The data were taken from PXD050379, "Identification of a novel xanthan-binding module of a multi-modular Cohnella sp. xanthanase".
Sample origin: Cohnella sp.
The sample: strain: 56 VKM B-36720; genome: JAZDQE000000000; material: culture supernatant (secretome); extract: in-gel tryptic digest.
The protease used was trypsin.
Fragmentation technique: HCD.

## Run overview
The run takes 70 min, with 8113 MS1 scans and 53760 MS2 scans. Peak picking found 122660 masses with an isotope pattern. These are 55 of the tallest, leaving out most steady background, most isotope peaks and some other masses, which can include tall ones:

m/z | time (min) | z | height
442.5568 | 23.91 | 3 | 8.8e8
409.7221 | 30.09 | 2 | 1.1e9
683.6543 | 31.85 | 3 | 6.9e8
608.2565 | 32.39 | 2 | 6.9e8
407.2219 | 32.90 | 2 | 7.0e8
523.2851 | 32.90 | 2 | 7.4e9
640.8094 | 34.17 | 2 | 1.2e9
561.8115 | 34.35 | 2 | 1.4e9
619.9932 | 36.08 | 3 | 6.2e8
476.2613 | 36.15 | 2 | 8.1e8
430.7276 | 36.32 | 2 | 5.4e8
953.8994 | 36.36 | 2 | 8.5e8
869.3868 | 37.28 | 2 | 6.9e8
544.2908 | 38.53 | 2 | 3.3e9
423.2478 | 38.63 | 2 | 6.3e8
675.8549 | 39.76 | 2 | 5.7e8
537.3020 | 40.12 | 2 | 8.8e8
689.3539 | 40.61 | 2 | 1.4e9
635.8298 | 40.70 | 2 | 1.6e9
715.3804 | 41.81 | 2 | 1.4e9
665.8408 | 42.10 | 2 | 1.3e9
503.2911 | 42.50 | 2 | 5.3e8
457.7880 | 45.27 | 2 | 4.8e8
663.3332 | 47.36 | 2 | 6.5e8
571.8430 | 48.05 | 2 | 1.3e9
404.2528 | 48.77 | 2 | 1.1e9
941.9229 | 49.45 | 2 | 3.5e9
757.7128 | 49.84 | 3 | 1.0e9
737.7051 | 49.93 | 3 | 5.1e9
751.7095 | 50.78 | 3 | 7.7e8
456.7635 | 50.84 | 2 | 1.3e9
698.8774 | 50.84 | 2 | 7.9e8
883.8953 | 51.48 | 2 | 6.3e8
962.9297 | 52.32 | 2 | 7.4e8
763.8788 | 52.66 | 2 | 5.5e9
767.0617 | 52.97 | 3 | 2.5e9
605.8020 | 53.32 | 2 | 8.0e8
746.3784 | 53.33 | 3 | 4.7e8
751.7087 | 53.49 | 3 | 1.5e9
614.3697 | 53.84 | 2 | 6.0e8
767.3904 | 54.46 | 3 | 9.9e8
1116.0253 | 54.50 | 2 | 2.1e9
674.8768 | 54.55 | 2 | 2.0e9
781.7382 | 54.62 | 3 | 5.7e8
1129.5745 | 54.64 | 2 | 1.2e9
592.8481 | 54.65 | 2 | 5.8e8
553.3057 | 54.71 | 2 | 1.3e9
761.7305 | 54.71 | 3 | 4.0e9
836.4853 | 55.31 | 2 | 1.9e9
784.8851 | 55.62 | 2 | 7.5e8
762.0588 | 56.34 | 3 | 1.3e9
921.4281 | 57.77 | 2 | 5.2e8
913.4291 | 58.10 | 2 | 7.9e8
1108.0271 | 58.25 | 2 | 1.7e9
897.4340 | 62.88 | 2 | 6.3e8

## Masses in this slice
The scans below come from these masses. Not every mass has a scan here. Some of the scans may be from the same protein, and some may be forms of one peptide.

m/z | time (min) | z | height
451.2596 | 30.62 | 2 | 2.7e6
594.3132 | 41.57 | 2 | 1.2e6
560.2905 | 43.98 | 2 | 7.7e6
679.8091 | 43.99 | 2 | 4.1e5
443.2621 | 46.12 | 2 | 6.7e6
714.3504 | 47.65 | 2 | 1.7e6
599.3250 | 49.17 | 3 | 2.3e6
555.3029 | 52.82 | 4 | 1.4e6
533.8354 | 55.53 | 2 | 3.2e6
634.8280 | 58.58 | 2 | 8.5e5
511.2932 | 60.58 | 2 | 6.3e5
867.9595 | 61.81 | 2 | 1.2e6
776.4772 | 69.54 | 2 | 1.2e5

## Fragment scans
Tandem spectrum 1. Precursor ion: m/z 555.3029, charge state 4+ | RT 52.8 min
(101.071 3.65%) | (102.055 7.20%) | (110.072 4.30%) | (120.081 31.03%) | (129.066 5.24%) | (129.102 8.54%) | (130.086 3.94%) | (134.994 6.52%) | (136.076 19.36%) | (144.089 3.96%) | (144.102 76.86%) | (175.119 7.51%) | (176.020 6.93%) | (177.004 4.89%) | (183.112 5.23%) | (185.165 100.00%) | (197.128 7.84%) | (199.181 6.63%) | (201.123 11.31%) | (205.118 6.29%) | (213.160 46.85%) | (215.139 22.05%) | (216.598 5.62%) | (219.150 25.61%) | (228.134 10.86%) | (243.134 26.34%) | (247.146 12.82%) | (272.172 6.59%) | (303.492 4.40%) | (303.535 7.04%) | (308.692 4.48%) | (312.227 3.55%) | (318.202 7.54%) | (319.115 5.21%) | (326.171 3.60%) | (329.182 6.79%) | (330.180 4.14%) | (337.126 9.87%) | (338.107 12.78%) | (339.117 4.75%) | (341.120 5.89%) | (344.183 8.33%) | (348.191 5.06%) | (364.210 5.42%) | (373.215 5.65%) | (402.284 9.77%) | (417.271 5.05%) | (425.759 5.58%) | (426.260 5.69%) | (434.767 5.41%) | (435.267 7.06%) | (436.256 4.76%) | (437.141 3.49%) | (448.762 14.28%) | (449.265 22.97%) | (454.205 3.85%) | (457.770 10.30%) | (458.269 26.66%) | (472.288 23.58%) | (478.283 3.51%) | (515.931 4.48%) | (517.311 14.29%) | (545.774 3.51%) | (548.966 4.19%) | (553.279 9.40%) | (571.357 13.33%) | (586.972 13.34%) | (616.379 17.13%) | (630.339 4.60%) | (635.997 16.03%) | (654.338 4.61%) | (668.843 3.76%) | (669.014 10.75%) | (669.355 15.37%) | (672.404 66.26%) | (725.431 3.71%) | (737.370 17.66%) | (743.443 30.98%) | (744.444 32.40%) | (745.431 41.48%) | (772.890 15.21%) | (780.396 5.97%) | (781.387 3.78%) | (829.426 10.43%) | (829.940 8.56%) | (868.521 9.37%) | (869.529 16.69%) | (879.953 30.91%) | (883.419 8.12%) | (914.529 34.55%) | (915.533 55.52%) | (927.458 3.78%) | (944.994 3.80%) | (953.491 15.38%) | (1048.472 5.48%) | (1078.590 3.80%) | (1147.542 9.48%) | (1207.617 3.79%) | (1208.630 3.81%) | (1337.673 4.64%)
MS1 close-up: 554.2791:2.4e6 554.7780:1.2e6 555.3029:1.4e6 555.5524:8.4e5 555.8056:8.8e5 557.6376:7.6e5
Putative IDs:
#1 VIVFTLAHEEYGIEVDKVR isolated at M+1	99%
Source protein: Chemotaxis protein CheW (KB449_14575, A0ABT6THJ0, Cohnella hashimotonis)
Peaks accounted for: [(175.119, "y1"), (402.284, "y3"), (517.311, "y4"), (616.379, "y5"), (308.692, "y5(2+)"), (745.431, "y6"), (373.215, "y6(2+)"), (915.533, "y8"), (458.269, "y8(2+)"), (1078.590, "y9"), (1207.617, "y10"), (668.843, "y11(2+)"), (737.370, "y12(2+)"), (772.890, "y13(2+)"), (829.426, "y14(2+)"), (879.953, "y15(2+)"), (586.972, "y15(3+)"), (953.491, "y16(2+)"), (635.997, "y16(3+)"), (669.014, "y17(3+)"), (213.160, "b2"), (312.227, "b3"), (364.210, "y6-18(2+)"), (449.265, "y8-18(2+)"), (185.165, "a2"), (197.128, "TL-18 internal"), (215.139, "TL internal"), (219.150, "VF-28 internal"), (243.134, "IE internal"), (247.146, "VF internal"), (330.180, "VFT-18 internal"), (348.191, "VFT internal"), (102.055, "imm(E)"), (110.072, "imm(H)"), (120.081, "imm(F)"), (136.076, "imm(Y)"), (669.355, "y17(3+) 13C"), (1208.630, "y10 13C")]

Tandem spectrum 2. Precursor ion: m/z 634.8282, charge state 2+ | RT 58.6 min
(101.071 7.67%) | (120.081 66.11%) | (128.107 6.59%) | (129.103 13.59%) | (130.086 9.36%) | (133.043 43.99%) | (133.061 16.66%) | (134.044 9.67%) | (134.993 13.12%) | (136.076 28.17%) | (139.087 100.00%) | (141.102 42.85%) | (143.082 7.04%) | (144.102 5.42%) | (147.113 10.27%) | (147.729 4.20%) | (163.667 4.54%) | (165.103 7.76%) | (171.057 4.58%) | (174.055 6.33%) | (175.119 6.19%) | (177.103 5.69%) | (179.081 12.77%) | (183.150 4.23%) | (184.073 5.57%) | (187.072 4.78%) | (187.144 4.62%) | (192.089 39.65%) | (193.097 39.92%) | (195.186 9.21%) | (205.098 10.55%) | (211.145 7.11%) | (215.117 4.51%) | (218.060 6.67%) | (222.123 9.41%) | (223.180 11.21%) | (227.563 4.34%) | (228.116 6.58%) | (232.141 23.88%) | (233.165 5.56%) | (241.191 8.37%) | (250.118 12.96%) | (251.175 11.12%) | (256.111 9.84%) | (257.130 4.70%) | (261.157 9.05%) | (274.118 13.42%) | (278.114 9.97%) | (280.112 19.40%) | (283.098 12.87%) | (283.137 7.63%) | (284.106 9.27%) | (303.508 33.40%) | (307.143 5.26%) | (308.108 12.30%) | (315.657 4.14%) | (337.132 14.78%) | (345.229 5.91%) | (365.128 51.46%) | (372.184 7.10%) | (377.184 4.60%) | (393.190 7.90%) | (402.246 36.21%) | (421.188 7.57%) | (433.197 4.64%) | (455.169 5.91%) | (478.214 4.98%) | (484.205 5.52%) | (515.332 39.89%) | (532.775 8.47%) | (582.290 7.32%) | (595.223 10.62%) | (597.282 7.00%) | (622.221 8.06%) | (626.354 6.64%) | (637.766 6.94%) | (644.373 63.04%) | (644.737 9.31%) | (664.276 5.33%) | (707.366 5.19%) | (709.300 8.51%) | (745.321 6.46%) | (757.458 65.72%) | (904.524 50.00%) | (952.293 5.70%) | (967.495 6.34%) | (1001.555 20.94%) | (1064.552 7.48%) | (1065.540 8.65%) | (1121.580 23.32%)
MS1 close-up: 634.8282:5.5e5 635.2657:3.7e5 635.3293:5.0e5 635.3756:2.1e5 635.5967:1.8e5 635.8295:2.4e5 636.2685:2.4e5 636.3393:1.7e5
Putative IDs:
#1 FGC[Carbamidomethyl]FLELGIGR	99%
Source protein: S1-like domain-containing RNA-binding protein (KB449_17160, A0ABT6TJ19, Cohnella hashimotonis)
Peaks accounted for: [(175.119, "y1"), (232.141, "y2"), (345.229, "y3"), (402.246, "y4"), (515.332, "y5"), (644.373, "y6"), (757.458, "y7"), (904.524, "y8"), (1064.552, "y9"), (532.775, "y9(2+)"), (1121.580, "y10"), (205.098, "b2"), (365.128, "b3"), (215.117, "y2-17"), (626.354, "y6-18"), (177.103, "a2"), (337.132, "a3"), (421.188, "C[Carbamidomethyl]FL internal"), (478.214, "GC[Carbamidomethyl]FL internal"), (120.081, "imm(F)"), (133.043, "imm(C(cam))")]

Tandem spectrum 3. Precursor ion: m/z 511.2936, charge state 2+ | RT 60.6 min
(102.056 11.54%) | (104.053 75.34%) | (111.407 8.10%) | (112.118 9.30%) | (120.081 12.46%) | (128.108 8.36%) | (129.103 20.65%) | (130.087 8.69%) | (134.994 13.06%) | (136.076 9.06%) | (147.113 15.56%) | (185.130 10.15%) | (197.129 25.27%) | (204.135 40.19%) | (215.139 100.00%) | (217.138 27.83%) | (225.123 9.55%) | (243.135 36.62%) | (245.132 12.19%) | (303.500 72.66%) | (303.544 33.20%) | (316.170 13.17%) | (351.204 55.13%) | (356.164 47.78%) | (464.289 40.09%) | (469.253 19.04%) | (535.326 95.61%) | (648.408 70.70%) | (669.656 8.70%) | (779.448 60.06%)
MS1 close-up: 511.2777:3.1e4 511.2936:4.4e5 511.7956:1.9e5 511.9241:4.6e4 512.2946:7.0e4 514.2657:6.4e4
Putative IDs:
#1 ELMLALFGK	99%
Source protein: 2-oxoisovalerate dehydrogenase subunit alpha (KB449_10440, A0ABT6TGF2, Cohnella hashimotonis)
Peaks accounted for: [(147.113, "y1"), (204.135, "y2"), (351.204, "y3"), (464.289, "y4"), (535.326, "y5"), (648.408, "y6"), (779.448, "y7"), (243.135, "b2"), (129.103, "y1-18"), (130.087, "y1-17"), (225.123, "b2-18"), (356.164, "b3-18"), (469.253, "b4-18"), (102.056, "a1"), (215.139, "a2"), (185.130, "LA internal"), (217.138, "LM-28 internal"), (245.132, "LM internal"), (316.170, "MLA internal"), (104.053, "imm(M)"), (120.081, "imm(F)")]

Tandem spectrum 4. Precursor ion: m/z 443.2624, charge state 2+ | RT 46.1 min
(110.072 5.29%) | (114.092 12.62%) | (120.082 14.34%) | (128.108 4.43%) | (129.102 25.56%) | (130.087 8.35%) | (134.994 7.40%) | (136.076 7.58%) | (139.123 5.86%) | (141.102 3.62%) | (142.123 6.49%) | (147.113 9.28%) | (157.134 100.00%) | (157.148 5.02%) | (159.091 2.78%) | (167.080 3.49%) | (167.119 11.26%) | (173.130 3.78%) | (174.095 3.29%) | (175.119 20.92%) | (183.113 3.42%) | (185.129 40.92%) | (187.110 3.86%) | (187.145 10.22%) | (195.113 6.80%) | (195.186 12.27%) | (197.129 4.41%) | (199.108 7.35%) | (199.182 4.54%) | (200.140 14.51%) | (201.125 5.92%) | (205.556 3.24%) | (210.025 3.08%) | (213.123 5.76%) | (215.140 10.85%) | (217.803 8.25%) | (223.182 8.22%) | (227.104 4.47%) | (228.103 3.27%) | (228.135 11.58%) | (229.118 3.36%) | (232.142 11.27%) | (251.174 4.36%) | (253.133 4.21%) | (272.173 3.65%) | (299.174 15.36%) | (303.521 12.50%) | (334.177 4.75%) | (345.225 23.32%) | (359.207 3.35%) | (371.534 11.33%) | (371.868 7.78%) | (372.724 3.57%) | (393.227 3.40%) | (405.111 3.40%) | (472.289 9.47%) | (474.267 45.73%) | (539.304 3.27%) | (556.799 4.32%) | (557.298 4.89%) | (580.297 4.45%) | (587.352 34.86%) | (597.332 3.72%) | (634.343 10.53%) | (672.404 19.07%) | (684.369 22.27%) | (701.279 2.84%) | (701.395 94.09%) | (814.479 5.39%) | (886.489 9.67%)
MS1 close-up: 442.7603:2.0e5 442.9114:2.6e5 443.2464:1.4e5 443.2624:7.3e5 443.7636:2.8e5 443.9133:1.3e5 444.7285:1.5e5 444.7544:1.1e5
Putative IDs:
#1 ALNLELGR	99%
Source protein: Serine hydroxymethyltransferase (glyA, A0ABT6TTN9, Cohnella hashimotonis)
Peaks accounted for: [(175.119, "y1"), (232.142, "y2"), (345.225, "y3"), (474.267, "y4"), (587.352, "y5"), (701.395, "y6"), (814.479, "y7"), (185.129, "b2"), (299.174, "b3"), (684.369, "y6-17"), (167.119, "b2-18"), (157.134, "a2"), (200.140, "LN-28 internal"), (228.135, "LN internal")]

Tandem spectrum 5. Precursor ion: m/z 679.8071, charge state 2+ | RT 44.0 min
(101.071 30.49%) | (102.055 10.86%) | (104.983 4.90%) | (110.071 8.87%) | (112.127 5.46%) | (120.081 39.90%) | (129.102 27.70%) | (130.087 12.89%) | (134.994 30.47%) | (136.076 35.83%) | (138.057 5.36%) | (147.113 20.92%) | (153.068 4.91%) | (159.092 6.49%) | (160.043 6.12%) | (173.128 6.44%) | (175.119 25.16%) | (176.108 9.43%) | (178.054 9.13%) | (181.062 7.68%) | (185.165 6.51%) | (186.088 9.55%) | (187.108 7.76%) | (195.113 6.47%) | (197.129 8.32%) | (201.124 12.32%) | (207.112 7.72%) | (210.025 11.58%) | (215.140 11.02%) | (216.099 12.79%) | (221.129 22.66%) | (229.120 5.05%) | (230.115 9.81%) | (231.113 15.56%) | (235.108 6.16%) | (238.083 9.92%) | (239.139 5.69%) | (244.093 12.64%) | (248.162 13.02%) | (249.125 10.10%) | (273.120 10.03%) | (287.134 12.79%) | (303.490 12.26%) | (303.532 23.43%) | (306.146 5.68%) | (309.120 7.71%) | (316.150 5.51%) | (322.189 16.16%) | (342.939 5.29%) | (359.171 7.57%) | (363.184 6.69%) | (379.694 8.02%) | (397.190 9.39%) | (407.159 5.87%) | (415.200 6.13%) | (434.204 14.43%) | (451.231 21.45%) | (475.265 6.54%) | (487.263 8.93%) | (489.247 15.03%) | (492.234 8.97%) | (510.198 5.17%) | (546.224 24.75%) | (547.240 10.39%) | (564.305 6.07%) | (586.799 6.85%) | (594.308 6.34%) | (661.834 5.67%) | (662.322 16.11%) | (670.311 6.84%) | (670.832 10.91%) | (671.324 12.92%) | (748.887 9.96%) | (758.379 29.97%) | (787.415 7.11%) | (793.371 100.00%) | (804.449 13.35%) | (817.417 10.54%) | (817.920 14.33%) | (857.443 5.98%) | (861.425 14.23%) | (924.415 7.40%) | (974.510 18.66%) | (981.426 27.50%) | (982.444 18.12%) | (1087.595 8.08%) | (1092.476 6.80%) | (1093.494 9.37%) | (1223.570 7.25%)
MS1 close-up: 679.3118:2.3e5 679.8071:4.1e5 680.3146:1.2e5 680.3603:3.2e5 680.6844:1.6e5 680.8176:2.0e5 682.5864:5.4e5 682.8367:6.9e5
Putative IDs: none found

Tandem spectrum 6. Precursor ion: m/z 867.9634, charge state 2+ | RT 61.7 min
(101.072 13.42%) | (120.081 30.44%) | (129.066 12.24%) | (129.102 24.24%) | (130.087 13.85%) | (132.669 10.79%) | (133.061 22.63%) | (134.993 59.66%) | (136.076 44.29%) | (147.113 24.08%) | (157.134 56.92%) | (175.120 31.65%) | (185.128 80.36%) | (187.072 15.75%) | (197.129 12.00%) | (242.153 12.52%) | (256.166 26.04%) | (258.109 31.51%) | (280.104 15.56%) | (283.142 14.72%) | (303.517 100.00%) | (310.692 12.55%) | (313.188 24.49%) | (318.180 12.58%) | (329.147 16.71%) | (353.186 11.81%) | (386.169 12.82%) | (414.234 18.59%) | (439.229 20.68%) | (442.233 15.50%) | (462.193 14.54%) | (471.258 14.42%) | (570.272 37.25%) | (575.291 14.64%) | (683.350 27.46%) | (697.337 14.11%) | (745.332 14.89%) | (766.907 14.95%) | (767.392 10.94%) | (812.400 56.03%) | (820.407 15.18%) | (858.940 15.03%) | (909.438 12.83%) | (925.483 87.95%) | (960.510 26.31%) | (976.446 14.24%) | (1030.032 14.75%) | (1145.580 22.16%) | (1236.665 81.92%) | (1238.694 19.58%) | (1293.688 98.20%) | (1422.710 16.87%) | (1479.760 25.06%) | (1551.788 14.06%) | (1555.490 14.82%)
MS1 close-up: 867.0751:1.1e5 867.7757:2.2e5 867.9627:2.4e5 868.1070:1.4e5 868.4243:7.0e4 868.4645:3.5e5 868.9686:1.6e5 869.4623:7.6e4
Putative IDs:
#1 ALAGEGPTLIEIMTYR	99%
Source protein: 2-oxoisovalerate dehydrogenase subunit alpha (KB449_10440, A0ABT6TGF2, Cohnella hashimotonis)
Peaks accounted for: [(175.120, "y1"), (439.229, "y3"), (570.272, "y4"), (683.350, "y5"), (812.400, "y6"), (925.483, "y7"), (1236.665, "y10"), (1293.688, "y11"), (1479.760, "y13"), (185.128, "b2"), (256.166, "b3"), (313.188, "b4"), (442.233, "b5"), (767.392, "y14-17(2+)"), (157.134, "a2"), (414.234, "a5"), (101.072, "AG-28 internal"), (129.066, "AG internal"), (187.072, "GE internal"), (258.109, "AGE internal"), (136.076, "imm(Y)")]

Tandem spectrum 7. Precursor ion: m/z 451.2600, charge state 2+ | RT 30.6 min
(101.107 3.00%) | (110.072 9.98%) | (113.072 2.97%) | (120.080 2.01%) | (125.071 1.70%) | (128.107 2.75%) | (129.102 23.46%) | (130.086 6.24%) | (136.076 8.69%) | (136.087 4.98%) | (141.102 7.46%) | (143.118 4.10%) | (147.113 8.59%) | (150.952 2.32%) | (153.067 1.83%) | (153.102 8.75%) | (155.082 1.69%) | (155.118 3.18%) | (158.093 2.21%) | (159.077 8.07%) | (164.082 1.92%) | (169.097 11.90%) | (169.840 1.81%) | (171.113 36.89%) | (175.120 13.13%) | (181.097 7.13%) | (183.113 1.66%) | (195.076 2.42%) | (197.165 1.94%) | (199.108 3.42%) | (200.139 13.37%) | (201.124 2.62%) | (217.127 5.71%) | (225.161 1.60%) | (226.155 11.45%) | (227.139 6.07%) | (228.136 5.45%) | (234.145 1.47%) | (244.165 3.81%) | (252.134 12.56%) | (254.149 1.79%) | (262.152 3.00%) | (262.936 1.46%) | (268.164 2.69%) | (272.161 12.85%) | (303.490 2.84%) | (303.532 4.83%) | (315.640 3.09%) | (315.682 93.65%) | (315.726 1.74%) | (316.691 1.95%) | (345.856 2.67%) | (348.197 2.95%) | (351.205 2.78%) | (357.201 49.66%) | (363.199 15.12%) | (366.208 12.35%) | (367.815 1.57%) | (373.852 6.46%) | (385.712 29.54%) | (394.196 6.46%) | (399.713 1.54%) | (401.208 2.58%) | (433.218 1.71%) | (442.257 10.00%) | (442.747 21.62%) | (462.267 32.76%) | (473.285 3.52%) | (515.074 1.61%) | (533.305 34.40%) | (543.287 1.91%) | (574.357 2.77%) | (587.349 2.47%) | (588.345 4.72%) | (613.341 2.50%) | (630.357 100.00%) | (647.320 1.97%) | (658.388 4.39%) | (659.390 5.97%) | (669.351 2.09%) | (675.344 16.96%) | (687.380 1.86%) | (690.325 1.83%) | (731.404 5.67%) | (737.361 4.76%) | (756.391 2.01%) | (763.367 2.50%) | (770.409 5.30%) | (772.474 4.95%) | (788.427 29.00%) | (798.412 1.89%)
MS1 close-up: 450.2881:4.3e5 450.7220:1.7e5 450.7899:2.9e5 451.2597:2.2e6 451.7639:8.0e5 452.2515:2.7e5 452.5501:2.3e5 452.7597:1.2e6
Putative IDs:
#1 IGTPAVTSR	99%
Source protein: Serine hydroxymethyltransferase (glyA, A0ABT6TTN9, Cohnella hashimotonis)
Peaks accounted for: [(175.120, "y1"), (262.152, "y2"), (363.199, "y3"), (462.267, "y4"), (533.305, "y5"), (630.357, "y6"), (315.682, "y6(2+)"), (731.404, "y7"), (366.208, "y7(2+)"), (788.427, "y8"), (171.113, "b2"), (272.161, "b3"), (158.093, "y1-17"), (357.201, "y7-18(2+)"), (770.409, "y8-18"), (385.712, "y8-18(2+)"), (153.102, "b2-18"), (254.149, "b3-18"), (351.205, "b4-18"), (143.118, "a2"), (244.165, "a3"), (442.257, "precursor-18(2+)"), (442.747, "precursor-17(2+)"), (141.102, "PA-28 internal"), (159.077, "GT internal"), (169.097, "PA internal"), (181.097, "TP-18 internal"), (183.113, "VT-18 internal"), (199.108, "TP internal"), (201.124, "VT internal"), (268.164, "PAV internal")]

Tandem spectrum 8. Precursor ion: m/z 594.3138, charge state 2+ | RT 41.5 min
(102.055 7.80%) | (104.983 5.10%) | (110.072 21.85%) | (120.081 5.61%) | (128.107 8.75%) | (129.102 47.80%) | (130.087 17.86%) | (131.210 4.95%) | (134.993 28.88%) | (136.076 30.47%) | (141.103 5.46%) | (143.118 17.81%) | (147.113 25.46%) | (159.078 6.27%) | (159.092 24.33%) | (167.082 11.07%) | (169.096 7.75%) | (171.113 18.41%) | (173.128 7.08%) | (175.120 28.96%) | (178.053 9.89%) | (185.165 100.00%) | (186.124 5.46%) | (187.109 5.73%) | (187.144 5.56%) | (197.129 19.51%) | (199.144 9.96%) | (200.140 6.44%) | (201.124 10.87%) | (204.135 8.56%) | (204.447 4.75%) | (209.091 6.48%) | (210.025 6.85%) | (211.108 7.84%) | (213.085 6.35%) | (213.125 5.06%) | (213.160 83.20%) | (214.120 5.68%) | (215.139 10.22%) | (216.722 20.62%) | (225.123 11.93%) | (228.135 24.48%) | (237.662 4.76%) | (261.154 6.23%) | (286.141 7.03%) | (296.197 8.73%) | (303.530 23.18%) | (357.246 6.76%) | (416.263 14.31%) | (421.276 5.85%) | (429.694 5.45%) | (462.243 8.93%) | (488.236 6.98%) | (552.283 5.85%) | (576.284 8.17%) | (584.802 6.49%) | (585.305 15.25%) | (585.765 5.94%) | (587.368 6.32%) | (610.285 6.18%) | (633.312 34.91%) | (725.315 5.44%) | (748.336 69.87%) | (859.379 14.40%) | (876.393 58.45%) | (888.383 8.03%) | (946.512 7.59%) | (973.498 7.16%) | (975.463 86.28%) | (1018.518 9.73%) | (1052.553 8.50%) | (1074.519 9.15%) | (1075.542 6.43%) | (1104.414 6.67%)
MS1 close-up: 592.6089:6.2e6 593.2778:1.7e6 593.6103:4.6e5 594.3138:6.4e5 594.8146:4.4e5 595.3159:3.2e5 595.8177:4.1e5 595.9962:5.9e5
Putative IDs:
#1 LVVQDGNWTR	99%
Source protein: S1-like domain-containing RNA-binding protein (KB449_17160, A0ABT6TJ19, Cohnella hashimotonis)
Peaks accounted for: [(175.120, "y1"), (462.243, "y3"), (576.284, "y4"), (633.312, "y5"), (748.336, "y6"), (876.393, "y7"), (975.463, "y8"), (488.236, "y8(2+)"), (1074.519, "y9"), (213.160, "b2"), (859.379, "y7-17"), (429.694, "y7-18(2+)"), (185.165, "a2"), (585.305, "precursor-18(2+)"), (199.144, "VV internal"), (200.140, "VQ-28 internal"), (228.135, "VQ internal"), (159.092, "imm(W)")]

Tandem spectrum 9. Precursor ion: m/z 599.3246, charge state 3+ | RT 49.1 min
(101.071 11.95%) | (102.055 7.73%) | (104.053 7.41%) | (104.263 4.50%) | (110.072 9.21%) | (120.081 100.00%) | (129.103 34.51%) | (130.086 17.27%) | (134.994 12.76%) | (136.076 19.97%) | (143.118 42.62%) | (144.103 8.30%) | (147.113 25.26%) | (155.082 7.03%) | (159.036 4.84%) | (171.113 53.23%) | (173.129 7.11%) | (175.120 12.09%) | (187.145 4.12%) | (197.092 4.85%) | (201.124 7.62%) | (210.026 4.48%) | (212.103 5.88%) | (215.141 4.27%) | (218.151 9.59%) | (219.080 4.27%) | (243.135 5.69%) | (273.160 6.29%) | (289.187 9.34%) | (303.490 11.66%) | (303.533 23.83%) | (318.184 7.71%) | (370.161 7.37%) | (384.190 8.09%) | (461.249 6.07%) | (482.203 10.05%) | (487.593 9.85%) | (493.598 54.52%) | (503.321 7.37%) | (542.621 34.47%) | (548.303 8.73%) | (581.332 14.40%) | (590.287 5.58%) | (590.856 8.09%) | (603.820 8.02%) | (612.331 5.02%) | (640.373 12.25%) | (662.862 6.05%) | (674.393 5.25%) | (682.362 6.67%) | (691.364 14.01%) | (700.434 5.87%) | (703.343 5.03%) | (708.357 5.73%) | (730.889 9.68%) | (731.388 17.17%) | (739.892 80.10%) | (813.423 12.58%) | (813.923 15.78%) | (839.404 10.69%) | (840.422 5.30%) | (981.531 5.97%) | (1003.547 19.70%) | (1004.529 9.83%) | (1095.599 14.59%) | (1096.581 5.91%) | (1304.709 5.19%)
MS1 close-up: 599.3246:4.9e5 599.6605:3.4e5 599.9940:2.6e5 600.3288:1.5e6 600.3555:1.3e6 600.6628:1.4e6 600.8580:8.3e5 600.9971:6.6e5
Putative IDs:
#1 AVFPGTQGGPLMHTIAAK	99%
Source protein: Serine hydroxymethyltransferase (glyA, A0ABT6TTN9, Cohnella hashimotonis)
Peaks accounted for: [(147.113, "y1"), (218.151, "y2"), (289.187, "y3"), (503.321, "y5"), (640.373, "y6"), (1095.599, "y11"), (548.303, "y11(2+)"), (612.331, "y12(2+)"), (662.862, "y13(2+)"), (691.364, "y14(2+)"), (739.892, "y15(2+)"), (493.598, "y15(3+)"), (813.423, "y16(2+)"), (542.621, "y16(3+)"), (171.113, "b2"), (318.184, "b3"), (129.103, "y1-18"), (130.086, "y1-17"), (201.124, "y2-17"), (603.820, "y12-17(2+)"), (682.362, "y14-18(2+)"), (730.889, "y15-18(2+)"), (731.388, "y15-17(2+)"), (143.118, "a2"), (155.082, "PG internal"), (187.145, "TI-28 internal"), (212.103, "GGP internal"), (215.141, "TI internal"), (384.190, "PGTQ internal"), (101.071, "imm(Q)"), (104.053, "imm(M)"), (110.072, "imm(H)"), (120.081, "imm(F)"), (813.923, "y16(2+) 13C")]

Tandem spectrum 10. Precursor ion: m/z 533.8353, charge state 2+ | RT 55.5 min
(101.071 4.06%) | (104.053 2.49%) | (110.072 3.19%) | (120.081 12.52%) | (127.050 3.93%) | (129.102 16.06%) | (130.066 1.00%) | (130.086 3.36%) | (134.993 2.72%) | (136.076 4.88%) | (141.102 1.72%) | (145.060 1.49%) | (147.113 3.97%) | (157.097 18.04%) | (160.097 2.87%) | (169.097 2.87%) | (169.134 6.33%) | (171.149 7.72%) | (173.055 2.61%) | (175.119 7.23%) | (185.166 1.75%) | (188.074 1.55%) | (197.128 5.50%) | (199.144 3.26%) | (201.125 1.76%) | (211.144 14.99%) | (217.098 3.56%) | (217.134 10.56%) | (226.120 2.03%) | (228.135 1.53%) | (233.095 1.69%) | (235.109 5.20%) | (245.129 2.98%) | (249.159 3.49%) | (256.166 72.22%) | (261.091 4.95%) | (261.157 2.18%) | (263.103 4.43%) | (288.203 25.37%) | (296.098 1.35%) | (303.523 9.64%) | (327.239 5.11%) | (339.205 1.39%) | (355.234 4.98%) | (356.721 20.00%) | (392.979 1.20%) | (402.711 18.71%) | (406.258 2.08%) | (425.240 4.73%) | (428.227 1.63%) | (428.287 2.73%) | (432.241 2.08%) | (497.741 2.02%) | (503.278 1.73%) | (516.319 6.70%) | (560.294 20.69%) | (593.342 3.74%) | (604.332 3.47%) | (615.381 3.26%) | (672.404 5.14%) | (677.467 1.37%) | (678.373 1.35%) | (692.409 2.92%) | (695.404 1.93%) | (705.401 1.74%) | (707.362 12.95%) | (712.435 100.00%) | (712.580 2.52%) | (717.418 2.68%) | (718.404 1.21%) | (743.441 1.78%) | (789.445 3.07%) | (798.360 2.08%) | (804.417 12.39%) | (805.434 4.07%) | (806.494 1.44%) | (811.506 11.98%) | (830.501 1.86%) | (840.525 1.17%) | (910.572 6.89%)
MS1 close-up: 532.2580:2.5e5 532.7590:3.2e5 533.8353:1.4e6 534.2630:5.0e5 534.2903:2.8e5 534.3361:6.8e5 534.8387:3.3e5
Putative IDs:
#1 GVVVPVIDLR	99%
Source protein: Chemotaxis protein CheW (KB449_14575, A0ABT6THJ0, Cohnella hashimotonis)
Peaks accounted for: [(175.119, "y1"), (288.203, "y2"), (516.319, "y4"), (615.381, "y5"), (712.435, "y6"), (356.721, "y6(2+)"), (811.506, "y7"), (406.258, "y7(2+)"), (910.572, "y8"), (157.097, "b2"), (256.166, "b3"), (355.234, "b4"), (695.404, "y6-17"), (129.102, "a2"), (327.239, "a4"), (169.134, "VP-28 internal"), (171.149, "VV-28 internal"), (197.128, "VP internal"), (199.144, "VV internal"), (425.240, "PVID internal")]

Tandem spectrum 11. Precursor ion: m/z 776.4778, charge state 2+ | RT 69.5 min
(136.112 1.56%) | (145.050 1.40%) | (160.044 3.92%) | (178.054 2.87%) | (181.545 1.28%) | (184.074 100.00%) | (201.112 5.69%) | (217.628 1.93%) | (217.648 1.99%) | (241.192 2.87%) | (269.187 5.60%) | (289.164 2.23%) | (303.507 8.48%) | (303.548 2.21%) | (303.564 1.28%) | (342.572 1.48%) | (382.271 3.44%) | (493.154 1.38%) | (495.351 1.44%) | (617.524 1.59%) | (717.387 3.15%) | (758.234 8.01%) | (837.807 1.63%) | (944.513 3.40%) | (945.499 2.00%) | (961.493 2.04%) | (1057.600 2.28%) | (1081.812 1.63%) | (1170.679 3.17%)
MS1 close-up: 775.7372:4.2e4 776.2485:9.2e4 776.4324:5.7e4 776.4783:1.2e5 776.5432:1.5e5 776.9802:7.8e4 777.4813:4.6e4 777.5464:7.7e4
Putative IDs:
#1 [Acetyl]-LLILLNLSEVLNR	85%
Source protein: Chemotaxis protein CheW (KB449_14575, A0ABT6THJ0, Cohnella hashimotonis)
Peaks accounted for: [(289.164, "y2"), (717.387, "y6"), (944.513, "y8"), (1057.600, "y9"), (1170.679, "y10"), (269.187, "b2"), (382.271, "b3"), (495.351, "b4"), (241.192, "a2")]

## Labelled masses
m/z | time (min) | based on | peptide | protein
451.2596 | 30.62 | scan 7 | IGTPAVTSR | glyA
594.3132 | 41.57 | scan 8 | LVVQDGNWTR | S1-like domain-containing RNA-binding protein (A0ABT6TJ19)
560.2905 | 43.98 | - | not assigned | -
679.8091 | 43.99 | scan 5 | not assigned | -
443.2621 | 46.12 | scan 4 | ALNLELGR | glyA
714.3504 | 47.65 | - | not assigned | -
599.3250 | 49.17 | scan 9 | AVFPGTQGGPLMHTIAAK | glyA
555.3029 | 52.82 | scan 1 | VIVFTLAHEEYGIEVDKVR isolated at M+1 | Chemotaxis protein CheW (A0ABT6THJ0)
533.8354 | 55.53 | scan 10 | GVVVPVIDLR | Chemotaxis protein CheW (A0ABT6THJ0)
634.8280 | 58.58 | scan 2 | FGC[Carbamidomethyl]FLELGIGR | S1-like domain-containing RNA-binding protein (A0ABT6TJ19)
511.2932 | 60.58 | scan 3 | ELMLALFGK | 2-oxoisovalerate dehydrogenase subunit alpha (A0ABT6TGF2)
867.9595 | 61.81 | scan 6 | ALAGEGPTLIEIMTYR | 2-oxoisovalerate dehydrogenase subunit alpha (A0ABT6TGF2)
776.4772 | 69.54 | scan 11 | [Acetyl]-LLILLNLSEVLNR | Chemotaxis protein CheW (A0ABT6THJ0)

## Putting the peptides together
- Scans 1, 10 and 11: 3 peptides of Chemotaxis protein CheW (KB449_14575, A0ABT6THJ0, Cohnella hashimotonis). These scans cover residues 7-25, 51-60 and 130-142 of its 153 residues.
- Scans 2 and 8: 2 peptides of S1-like domain-containing RNA-binding protein (KB449_17160, A0ABT6TJ19, Cohnella hashimotonis). These scans cover residues 91-101 and 284-293 of its 323 residues.
- Scans 3 and 6: 2 peptides of 2-oxoisovalerate dehydrogenase subunit alpha (KB449_10440, A0ABT6TGF2, Cohnella hashimotonis). These scans cover residues 95-103 and 239-254 of its 342 residues.
- Scans 4, 7 and 9: 3 peptides of Serine hydroxymethyltransferase (glyA, A0ABT6TTN9, Cohnella hashimotonis). These scans cover residues 15-22, 250-267 and 359-367 of its 416 residues.